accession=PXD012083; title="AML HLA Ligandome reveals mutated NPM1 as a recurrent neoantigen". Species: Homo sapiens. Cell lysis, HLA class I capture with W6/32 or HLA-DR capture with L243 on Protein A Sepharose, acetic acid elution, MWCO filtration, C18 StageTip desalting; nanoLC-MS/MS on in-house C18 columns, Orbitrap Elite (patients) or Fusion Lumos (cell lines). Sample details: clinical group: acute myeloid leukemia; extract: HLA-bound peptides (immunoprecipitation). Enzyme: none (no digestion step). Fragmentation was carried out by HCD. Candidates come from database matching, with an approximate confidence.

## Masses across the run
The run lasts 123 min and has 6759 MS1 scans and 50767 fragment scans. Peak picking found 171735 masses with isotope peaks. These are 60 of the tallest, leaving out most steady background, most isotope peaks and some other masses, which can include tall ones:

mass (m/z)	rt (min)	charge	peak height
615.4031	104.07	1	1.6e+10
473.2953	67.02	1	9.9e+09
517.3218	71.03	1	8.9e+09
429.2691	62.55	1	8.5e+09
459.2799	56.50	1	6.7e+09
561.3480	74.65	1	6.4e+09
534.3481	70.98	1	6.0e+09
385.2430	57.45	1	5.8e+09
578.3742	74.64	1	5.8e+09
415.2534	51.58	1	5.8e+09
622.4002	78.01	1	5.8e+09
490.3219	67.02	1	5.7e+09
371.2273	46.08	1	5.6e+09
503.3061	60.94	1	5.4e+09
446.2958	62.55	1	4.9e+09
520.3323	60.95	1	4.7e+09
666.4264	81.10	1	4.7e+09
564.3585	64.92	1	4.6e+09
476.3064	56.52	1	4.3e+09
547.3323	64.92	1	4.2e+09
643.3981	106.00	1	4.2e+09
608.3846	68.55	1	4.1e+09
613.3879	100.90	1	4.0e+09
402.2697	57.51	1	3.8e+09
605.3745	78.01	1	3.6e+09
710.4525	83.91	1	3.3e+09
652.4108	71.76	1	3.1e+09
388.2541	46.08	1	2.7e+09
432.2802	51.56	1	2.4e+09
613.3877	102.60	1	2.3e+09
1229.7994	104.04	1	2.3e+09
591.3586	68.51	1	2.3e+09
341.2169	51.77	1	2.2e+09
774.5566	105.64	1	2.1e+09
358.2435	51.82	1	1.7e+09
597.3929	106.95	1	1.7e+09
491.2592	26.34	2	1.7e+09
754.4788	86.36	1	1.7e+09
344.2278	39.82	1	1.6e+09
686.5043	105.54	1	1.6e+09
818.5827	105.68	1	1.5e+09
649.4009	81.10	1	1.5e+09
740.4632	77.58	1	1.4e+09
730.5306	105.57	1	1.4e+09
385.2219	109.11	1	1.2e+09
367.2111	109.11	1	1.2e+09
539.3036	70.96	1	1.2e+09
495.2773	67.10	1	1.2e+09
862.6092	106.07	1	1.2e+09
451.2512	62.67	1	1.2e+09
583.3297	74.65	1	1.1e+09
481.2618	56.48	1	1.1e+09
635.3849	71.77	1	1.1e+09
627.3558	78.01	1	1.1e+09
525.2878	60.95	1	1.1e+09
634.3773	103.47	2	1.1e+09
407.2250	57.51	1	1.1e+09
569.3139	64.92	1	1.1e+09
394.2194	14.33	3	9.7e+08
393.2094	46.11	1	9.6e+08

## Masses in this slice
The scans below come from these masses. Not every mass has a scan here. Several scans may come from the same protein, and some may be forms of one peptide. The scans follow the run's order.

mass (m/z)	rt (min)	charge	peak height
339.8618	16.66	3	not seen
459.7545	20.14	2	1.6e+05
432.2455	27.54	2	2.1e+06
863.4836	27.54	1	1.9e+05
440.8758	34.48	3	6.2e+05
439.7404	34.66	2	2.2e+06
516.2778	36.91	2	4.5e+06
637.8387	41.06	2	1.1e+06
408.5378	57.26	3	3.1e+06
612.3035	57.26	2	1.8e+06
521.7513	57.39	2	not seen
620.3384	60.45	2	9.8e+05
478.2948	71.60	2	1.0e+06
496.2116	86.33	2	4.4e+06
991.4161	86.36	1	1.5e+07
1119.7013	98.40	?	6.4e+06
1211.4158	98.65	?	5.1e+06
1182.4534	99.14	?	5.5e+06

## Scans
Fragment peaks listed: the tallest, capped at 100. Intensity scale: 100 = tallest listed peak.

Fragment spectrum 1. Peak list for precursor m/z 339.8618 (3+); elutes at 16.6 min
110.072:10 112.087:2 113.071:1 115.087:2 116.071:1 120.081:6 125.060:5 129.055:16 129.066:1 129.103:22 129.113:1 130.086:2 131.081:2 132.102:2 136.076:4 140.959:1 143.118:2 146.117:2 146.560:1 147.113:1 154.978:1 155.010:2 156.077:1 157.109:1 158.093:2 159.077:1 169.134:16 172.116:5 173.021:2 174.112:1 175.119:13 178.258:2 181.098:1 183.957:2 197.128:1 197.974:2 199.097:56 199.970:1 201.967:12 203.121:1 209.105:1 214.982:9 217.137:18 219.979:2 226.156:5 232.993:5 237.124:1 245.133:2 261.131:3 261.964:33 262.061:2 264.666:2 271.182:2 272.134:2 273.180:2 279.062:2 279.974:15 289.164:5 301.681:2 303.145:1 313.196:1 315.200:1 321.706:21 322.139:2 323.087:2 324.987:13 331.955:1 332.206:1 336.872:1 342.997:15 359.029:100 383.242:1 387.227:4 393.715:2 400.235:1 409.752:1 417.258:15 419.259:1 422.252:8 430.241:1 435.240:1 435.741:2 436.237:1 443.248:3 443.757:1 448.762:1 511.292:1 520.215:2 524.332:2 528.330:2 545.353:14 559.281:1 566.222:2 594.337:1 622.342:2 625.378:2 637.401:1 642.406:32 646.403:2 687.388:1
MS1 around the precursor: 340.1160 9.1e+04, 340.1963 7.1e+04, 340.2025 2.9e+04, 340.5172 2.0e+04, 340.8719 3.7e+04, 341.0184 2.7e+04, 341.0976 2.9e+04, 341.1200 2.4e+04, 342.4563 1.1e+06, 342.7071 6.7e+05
Proposed peptides:
- MLMPKKNR | high
Identified fragments:
112.087 → immonium R-NH3
129.113 → immonium R
157.109 → y1-H2O+
158.093 → y1-NH3+
175.119 → y1+
217.137 → a2+
245.133 → b2+
264.666 → y4-NH3++
272.134 → y2-NH3+
273.180 → y4++
289.164 → y2+
313.196 → y5-NH3++
321.706 → y5++
387.227 → y6++
400.235 → y3-NH3+
417.258 → y3+
528.330 → y4-NH3+
545.353 → y4+
625.378 → y5-NH3+
642.406 → y5+

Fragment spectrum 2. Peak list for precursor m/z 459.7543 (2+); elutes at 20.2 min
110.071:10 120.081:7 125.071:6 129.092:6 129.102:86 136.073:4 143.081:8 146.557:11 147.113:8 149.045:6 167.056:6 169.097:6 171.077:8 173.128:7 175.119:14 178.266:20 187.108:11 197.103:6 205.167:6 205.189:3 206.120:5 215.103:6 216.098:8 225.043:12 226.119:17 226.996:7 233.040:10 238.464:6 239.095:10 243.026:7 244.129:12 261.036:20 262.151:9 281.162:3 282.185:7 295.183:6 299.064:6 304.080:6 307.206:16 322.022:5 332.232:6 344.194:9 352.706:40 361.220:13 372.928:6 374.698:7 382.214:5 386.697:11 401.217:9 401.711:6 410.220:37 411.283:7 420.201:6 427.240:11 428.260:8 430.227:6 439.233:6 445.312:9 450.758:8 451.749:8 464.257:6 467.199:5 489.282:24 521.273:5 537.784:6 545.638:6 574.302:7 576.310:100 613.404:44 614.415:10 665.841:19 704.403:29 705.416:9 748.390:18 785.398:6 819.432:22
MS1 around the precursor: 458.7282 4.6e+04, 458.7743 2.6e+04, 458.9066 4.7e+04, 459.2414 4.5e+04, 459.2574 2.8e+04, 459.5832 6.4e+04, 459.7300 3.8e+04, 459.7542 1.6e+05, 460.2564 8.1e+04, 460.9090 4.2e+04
Proposed peptides:
- VDKSQVSR | high
Identified fragments:
175.119 → y1+
187.108 → a2+
215.103 → b2+
262.151 → y2+
344.194 → y3-NH3+
352.706 → y6++
361.220 → y3+
401.217 → y7-H2O++
410.220 → y7++
430.227 → b4+
489.282 → y4+
576.310 → y5+
704.403 → y6+
819.432 → y7+

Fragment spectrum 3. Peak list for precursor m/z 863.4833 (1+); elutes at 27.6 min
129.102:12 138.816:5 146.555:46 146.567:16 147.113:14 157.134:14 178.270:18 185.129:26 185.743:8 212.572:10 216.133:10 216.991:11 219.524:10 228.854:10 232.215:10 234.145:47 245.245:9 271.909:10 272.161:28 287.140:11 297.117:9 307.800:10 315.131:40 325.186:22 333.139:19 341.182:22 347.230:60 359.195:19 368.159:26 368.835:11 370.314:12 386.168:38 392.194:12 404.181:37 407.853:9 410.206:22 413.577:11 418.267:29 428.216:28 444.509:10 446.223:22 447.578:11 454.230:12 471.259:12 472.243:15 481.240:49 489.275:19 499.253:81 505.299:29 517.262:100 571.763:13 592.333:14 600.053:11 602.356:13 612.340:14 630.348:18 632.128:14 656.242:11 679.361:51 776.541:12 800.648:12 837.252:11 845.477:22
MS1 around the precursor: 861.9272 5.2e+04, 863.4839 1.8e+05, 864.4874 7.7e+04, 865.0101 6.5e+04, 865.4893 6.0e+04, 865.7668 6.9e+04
Proposed peptides:
- AISSSAISK | high
Identified fragments:
129.102 → y1-H2O+
147.113 → y1+
157.134 → a2+
185.129 → b2+
216.133 → y2-H2O+
234.145 → y2+
272.161 → b3+
333.139 → internal-SSSA
341.182 → b4-H2O+
347.230 → y3+
359.195 → b4+
418.267 → y4+
428.216 → b5-H2O+
446.223 → b5+
499.253 → b6-H2O+
505.299 → y5+
517.262 → b6+
592.333 → y6+
602.356 → a7+
612.340 → b7-H2O+
630.348 → b7+
679.361 → y7+
845.477 → parent-H2O+

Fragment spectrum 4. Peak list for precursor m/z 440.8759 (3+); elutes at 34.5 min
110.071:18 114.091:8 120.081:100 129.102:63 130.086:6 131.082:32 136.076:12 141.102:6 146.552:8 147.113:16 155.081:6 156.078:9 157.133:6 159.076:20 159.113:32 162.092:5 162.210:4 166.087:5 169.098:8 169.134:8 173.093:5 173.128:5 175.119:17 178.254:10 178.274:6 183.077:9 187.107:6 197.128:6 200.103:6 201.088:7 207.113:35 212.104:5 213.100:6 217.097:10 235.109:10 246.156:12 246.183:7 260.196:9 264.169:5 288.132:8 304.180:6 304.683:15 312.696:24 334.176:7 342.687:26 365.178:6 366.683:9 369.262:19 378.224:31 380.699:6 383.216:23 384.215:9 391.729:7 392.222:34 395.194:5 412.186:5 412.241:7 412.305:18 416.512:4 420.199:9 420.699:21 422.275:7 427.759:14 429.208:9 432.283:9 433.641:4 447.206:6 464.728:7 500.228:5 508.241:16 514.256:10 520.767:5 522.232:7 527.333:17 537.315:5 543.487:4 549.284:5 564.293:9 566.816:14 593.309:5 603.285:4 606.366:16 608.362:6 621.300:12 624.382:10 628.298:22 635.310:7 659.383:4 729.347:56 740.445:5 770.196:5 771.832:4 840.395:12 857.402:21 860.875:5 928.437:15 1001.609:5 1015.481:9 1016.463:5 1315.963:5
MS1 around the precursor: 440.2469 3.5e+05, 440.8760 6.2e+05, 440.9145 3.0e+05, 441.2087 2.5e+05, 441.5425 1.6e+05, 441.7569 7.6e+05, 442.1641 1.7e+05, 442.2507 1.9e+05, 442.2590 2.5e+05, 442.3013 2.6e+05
Proposed peptides:
- ASFSAQTNMHAR | high
Identified fragments:
110.071 → immonium H
120.081 → immonium F
131.082 → a2+
159.076 → b2+
175.119 → y1+
246.156 → y2+
288.132 → b3-H2O+
365.178 → y6++
383.216 → y3+
420.199 → y7-H2O++
420.699 → y7-NH3++
429.208 → y7++
464.728 → y8++
508.241 → y9++
514.256 → y4+
628.298 → y5+
729.347 → y6+
857.402 → y7+
928.437 → y8+
1015.481 → y9+

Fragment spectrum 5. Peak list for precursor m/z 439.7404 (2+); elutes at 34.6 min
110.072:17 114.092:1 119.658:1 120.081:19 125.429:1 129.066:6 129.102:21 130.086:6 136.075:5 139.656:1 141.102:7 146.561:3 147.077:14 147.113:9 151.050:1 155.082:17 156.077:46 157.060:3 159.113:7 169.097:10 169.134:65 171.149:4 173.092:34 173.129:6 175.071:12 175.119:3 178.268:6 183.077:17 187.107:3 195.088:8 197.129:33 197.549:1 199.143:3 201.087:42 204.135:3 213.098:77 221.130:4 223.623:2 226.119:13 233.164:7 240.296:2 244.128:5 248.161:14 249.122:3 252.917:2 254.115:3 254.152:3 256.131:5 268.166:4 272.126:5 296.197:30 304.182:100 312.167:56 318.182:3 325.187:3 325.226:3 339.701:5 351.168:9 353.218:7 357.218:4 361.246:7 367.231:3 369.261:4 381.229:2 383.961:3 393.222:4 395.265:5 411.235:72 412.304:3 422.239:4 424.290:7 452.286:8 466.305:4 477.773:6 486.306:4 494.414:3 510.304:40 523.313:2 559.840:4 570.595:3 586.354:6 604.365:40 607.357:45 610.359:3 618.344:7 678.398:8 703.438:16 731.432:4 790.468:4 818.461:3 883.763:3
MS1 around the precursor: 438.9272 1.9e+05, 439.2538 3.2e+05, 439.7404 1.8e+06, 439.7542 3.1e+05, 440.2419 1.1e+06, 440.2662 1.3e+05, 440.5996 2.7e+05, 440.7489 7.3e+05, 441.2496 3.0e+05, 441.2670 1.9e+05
Proposed peptides:
- EAAPVVVGH | high
Identified fragments:
110.072 → immonium H
141.102 → internal-AP-CO
156.077 → y1+
169.097 → internal-AP
169.134 → internal-PV-CO
171.149 → internal-VV-CO
173.092 → a2+
183.077 → b2-H2O+
195.088 → y2-H2O+
197.129 → internal-PV
199.143 → internal-VV
201.087 → b2+
213.098 → y2+
244.128 → a3+
254.115 → b3-H2O+
268.166 → internal-APV
272.126 → b3+
296.197 → internal-PVV
304.182 → y6++
312.167 → y3+
339.701 → y7++
351.168 → b4-H2O+
393.222 → y4-H2O+
395.265 → internal-PVVV
411.235 → y4+
452.286 → internal-PVVVG
510.304 → y5+
607.357 → y6+
678.398 → y7+

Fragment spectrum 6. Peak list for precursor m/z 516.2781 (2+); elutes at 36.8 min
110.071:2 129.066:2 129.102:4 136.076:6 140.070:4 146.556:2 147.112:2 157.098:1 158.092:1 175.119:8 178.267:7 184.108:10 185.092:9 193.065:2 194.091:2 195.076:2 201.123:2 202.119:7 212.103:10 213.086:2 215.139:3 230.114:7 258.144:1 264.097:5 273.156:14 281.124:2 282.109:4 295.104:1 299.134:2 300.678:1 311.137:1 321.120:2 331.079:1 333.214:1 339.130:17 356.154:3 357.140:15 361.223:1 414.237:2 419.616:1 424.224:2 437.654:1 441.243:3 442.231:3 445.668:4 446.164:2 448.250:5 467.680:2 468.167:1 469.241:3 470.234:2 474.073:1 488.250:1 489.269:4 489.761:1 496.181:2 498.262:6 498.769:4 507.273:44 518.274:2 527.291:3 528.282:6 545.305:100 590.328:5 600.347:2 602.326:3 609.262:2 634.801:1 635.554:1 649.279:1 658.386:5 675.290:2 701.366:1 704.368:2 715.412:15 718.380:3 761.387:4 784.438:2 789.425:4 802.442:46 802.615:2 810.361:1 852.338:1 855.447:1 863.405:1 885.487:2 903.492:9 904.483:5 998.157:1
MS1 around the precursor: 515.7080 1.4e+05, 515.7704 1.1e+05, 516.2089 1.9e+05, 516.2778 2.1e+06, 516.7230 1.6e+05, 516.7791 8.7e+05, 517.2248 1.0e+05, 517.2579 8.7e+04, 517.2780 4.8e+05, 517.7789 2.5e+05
Proposed peptides:
- QTSGLPSSVR | high
Identified fragments:
157.098 → internal-PS-CO
158.092 → y1-NH3+
175.119 → y1+
185.092 → internal-PS
202.119 → a2+
212.103 → b2-H2O+
213.086 → b2-NH3+
230.114 → b2+
258.144 → internal-SGL
273.156 → y5++
299.134 → b3-H2O+
356.154 → b4-H2O+
357.140 → b4-NH3+
361.223 → y3+
448.250 → y4+
469.241 → b5-H2O+
507.273 → parent-H2O++
527.291 → y5-H2O+
528.282 → y5-NH3+
545.305 → y5+
658.386 → y6+
715.412 → y7+
784.438 → y8-H2O+
802.442 → y8+
885.487 → y9-H2O+
903.492 → y9+

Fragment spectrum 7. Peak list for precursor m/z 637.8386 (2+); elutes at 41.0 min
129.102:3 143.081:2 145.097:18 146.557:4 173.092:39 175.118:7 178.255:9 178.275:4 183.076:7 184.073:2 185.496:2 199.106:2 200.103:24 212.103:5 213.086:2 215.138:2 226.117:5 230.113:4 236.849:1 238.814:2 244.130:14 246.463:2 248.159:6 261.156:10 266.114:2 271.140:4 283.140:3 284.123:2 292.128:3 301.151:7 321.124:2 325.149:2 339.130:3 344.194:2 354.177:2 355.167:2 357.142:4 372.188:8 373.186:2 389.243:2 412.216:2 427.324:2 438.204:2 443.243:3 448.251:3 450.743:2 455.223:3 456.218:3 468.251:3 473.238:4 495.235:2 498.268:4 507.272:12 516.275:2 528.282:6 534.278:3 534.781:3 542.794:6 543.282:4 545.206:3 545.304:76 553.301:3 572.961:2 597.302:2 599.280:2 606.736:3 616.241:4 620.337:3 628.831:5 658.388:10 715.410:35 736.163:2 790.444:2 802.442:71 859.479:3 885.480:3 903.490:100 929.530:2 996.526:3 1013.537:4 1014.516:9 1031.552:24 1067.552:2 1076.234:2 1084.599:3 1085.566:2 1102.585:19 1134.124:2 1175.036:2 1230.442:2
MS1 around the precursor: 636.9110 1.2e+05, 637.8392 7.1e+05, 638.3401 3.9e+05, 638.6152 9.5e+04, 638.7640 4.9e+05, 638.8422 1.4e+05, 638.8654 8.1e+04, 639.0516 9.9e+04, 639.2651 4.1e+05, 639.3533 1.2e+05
Compared with scan 6, the neutral mass is about 243.12 Da heavier. Recurring here: that scan's y1+, y4+, y5+, y6+, y7+, y8+ and y9+. Shifted by that mass: scan 6's b2+ to 473.238 (b5+ here).
Proposed peptides:
- TAAQTSGLPSSVR | high
Identified fragments:
143.081 → internal-AA
145.097 → a2+
173.092 → b2+
175.118 → y1+
200.103 → internal-AQ
212.103 → internal-QT-H2O
226.117 → b3-H2O+
230.113 → internal-QT
244.130 → b3+
271.140 → internal-AAQ
283.140 → internal-AQT-H2O
301.151 → internal-AQT
344.194 → y3-NH3+
354.177 → b4-H2O+
372.188 → b4+
443.243 → y9-H2O++
448.251 → y4+
455.223 → b5-H2O+
473.238 → b5+
507.272 → y10-H2O++
516.275 → y10++
528.282 → y5-NH3+
542.794 → y11-H2O++
543.282 → y11-NH3++
545.304 → y5+
599.280 → b7-H2O+
628.831 → parent-H2O++
658.388 → y6+
715.410 → y7+
802.442 → y8+
885.480 → y9-H2O+
903.490 → y9+
1013.537 → y10-H2O+
1014.516 → y10-NH3+
1031.552 → y10+
1085.566 → y11-NH3+
1102.585 → y11+

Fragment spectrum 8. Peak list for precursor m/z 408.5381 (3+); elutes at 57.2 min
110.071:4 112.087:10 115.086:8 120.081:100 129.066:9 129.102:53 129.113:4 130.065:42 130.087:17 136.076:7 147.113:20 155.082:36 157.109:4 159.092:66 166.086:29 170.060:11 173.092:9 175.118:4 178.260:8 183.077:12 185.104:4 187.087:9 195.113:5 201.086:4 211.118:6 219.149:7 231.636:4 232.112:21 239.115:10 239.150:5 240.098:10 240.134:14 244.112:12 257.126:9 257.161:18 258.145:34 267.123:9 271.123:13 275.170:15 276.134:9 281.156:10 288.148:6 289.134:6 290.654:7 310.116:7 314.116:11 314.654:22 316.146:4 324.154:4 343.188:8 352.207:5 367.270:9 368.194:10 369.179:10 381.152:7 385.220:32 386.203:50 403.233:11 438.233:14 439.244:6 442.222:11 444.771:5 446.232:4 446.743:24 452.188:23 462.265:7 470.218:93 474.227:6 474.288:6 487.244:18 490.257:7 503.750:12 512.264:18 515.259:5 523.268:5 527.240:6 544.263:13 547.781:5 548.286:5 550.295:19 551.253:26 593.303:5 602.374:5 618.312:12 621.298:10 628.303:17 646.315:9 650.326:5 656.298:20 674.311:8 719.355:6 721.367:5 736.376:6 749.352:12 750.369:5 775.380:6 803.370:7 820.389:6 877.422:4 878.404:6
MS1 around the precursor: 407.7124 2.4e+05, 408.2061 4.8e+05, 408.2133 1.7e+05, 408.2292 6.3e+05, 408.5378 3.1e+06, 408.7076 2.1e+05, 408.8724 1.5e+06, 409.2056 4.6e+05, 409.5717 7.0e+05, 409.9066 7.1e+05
Proposed peptides:
- EAMRWFQQK | high
Identified fragments:
112.087 → immonium R-NH3
120.081 → immonium F
129.102 → y1-H2O+
129.113 → immonium R
130.087 → y1-NH3+
147.113 → y1+
159.092 → immonium W
173.092 → a2+
183.077 → b2-H2O+
201.086 → b2+
257.126 → internal-QQ
257.161 → y2-H2O+
258.145 → y2-NH3+
275.170 → y2+
276.134 → internal-FQ
288.148 → internal-MR
314.116 → b3-H2O+
343.188 → internal-RW
385.220 → y3-H2O+
386.203 → y3-NH3+
403.233 → y3+
438.233 → y6-NH3++
446.743 → y6++
470.218 → b4-H2O+
474.227 → internal-MRW
490.257 → internal-RWF
503.750 → y7-NH3++
512.264 → y7++
547.781 → y8++
548.286 → y8++ isotope
550.295 → y4+
618.312 → internal-RWFQ
621.298 → internal-MRWF
646.315 → a5+
656.298 → b5-H2O+
674.311 → b5+
719.355 → y5-NH3+
736.376 → y5+
803.370 → b6-H2O+

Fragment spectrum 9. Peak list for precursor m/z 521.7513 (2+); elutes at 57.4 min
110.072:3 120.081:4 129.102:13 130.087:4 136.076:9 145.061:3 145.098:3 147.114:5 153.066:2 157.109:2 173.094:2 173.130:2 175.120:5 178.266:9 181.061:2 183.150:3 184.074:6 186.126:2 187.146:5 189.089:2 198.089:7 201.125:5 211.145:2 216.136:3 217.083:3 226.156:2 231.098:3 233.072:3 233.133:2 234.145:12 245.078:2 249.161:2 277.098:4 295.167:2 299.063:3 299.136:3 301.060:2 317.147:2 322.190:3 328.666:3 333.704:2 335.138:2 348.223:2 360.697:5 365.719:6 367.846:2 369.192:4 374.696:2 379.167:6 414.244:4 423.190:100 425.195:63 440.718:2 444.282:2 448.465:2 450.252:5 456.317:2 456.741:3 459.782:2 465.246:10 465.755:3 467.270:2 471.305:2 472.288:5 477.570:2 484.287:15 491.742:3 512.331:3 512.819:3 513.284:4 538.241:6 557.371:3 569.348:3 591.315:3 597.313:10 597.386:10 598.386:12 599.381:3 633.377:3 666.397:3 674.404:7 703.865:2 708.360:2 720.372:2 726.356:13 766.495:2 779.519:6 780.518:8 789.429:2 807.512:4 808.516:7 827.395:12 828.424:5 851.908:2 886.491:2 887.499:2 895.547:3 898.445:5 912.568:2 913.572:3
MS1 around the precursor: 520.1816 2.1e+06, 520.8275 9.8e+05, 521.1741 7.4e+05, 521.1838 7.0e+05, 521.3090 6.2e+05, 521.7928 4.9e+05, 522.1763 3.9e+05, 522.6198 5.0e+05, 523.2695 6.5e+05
Proposed peptides:
- GSATEFQFR | fairly high
Identified fragments:
120.081 → immonium F
145.061 → b2+
157.109 → y1-H2O+
175.120 → y1+
198.089 → b3-H2O+
299.136 → b4-H2O+
317.147 → b4+
322.190 → y2+
440.718 → y7-H2O++
450.252 → y3+
597.313 → y4+
708.360 → y5-H2O+
726.356 → y5+
827.395 → y6+
898.445 → y7+

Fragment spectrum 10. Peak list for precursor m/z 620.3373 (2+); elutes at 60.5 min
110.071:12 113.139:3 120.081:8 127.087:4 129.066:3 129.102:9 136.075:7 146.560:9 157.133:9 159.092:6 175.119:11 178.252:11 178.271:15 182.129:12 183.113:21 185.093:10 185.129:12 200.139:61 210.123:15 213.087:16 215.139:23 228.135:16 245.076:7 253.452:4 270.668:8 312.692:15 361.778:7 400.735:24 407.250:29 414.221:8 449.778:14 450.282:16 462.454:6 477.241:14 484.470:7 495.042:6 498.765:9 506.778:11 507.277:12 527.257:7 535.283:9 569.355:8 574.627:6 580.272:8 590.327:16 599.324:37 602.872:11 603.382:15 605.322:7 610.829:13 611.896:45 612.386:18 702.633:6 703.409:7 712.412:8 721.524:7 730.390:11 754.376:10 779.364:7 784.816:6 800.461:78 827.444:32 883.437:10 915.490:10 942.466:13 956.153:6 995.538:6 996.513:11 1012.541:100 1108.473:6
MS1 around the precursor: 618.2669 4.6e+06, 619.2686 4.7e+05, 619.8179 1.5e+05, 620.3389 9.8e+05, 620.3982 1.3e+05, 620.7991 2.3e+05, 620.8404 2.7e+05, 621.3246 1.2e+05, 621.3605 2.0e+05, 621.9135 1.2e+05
Proposed peptides:
- QVPDPLLSSQR | high
Identified fragments:
175.119 → y1+
200.139 → a2+
210.123 → b2-H2O+
228.135 → b2+
400.735 → y7++
477.241 → y4+
506.778 → y9++
507.277 → y9++ isotope
590.327 → y5+
703.409 → y6+
800.461 → y7+
915.490 → y8+
1012.541 → y9+

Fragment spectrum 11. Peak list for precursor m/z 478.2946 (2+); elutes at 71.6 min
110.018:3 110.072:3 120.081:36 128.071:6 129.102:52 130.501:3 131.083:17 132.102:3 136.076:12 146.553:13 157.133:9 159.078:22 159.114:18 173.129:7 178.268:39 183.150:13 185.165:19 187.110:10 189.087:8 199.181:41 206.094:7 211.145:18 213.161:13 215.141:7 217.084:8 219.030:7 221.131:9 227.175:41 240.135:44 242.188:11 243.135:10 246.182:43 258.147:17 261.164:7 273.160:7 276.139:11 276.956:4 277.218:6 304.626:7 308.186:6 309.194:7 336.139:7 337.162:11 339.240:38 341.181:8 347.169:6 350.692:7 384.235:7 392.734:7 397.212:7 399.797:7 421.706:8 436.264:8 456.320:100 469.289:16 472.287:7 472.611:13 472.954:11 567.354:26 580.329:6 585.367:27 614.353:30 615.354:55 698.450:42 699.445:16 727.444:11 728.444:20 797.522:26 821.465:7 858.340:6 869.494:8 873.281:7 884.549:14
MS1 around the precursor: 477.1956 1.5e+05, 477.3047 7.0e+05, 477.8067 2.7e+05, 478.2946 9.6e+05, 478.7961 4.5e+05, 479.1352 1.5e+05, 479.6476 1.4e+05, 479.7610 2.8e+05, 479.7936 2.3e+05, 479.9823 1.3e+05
Proposed peptides:
- ASVLEPLKV | high
Identified fragments:
131.083 → a2+
159.078 → b2+
240.135 → b3-H2O+
246.182 → y2+
258.147 → b3+
339.240 → internal-PLK
456.320 → y4+
469.289 → parent-H2O++
567.354 → y5-H2O+
585.367 → y5+
698.450 → y6+
797.522 → y7+
821.465 → b8-NH3+
884.549 → y8+

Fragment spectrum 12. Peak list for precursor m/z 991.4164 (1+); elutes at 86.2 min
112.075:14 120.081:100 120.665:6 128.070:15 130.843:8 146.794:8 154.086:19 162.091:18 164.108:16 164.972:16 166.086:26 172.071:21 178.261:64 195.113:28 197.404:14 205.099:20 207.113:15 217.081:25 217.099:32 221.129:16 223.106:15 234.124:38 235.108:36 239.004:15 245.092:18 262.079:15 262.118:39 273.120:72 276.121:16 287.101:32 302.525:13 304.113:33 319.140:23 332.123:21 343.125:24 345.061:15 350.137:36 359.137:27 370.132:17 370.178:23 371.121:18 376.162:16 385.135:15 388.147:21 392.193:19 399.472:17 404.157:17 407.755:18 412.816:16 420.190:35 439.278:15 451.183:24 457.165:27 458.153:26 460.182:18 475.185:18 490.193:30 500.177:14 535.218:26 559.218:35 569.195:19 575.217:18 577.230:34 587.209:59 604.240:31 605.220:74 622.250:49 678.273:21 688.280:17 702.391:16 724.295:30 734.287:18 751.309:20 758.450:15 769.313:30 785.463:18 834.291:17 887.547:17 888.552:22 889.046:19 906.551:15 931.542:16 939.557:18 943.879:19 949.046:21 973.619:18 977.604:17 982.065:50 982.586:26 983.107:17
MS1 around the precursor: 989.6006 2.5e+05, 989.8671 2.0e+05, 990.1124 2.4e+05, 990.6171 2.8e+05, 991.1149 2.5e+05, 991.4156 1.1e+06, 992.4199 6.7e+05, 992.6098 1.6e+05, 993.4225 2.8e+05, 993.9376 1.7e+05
Proposed peptides:
- FSDTGNFGF | high
Identified fragments:
120.081 → immonium F
166.086 → y1+
205.099 → y2-H2O+
207.113 → a2+
223.106 → y2+
235.108 → b2+
273.120 → internal-TGN
304.113 → internal-SDT
319.140 → internal-GNF
350.137 → b3+
370.178 → y3+
376.162 → internal-GNFG
388.147 → internal-DTGN
420.190 → internal-TGNF
451.183 → b4+
490.193 → b5-H2O+
604.240 → b6-H2O+
605.220 → b6-NH3+
622.250 → b6+
751.309 → b7-H2O+
769.313 → b7+

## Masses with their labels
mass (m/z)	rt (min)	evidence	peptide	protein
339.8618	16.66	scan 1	MLMPKKNR	RPS10 (or a close relative)
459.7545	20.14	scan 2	VDKSQVSR	L3MBTL2
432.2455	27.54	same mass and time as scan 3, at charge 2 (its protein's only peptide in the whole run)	AISSSAISK	CPSF7 (rests on one peptide)
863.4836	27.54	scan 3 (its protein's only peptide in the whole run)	AISSSAISK	CPSF7 (rests on one peptide)
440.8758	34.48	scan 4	ASFSAQTNMHAR	ARHGAP30
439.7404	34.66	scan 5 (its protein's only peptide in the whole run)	EAAPVVVGH	NAA80 (rests on one peptide)
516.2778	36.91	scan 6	QTSGLPSSVR	NUDT4 (or a close relative)
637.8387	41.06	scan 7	TAAQTSGLPSSVR	NUDT4 (or a close relative)
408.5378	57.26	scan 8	EAMRWFQQK	RPL11
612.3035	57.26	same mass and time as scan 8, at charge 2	EAMRWFQQK	RPL11
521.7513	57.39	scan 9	GSATEFQFR	RPS10 (or a close relative)
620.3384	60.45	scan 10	QVPDPLLSSQR	ARHGAP30
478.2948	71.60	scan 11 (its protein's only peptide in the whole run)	ASVLEPLKV	BRD1 (rests on one peptide)
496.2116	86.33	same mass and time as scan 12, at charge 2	FSDTGNFGF	RPL11
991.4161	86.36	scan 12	FSDTGNFGF	RPL11
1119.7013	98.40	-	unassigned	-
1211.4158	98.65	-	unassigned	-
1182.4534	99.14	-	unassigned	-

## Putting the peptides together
- Scans 1 and 9: 2 peptides of Small ribosomal subunit protein eS10 (RPS10, P46783). These scans cover residues 1-8 and 145-153 of its 165 residues. Each could also come from a close relative.
- Scans 4 and 10: 2 peptides of Rho GTPase-activating protein 30 (ARHGAP30, Q7Z6I6). These scans cover residues 156-167 and 1074-1084 of its 1101 residues.
- Scans 6 and 7: 2 peptides of Diphosphoinositol polyphosphate phosphohydrolase 2 (NUDT4, Q9NZJ9). These scans cover residues 168-180 of its 180 residues. Each could also come from a close relative.
- Scans 8 and 12: 2 peptides of Large ribosomal subunit protein uL5 (RPL11, P62913). These scans cover residues 99-107 and 161-169 of its 178 residues.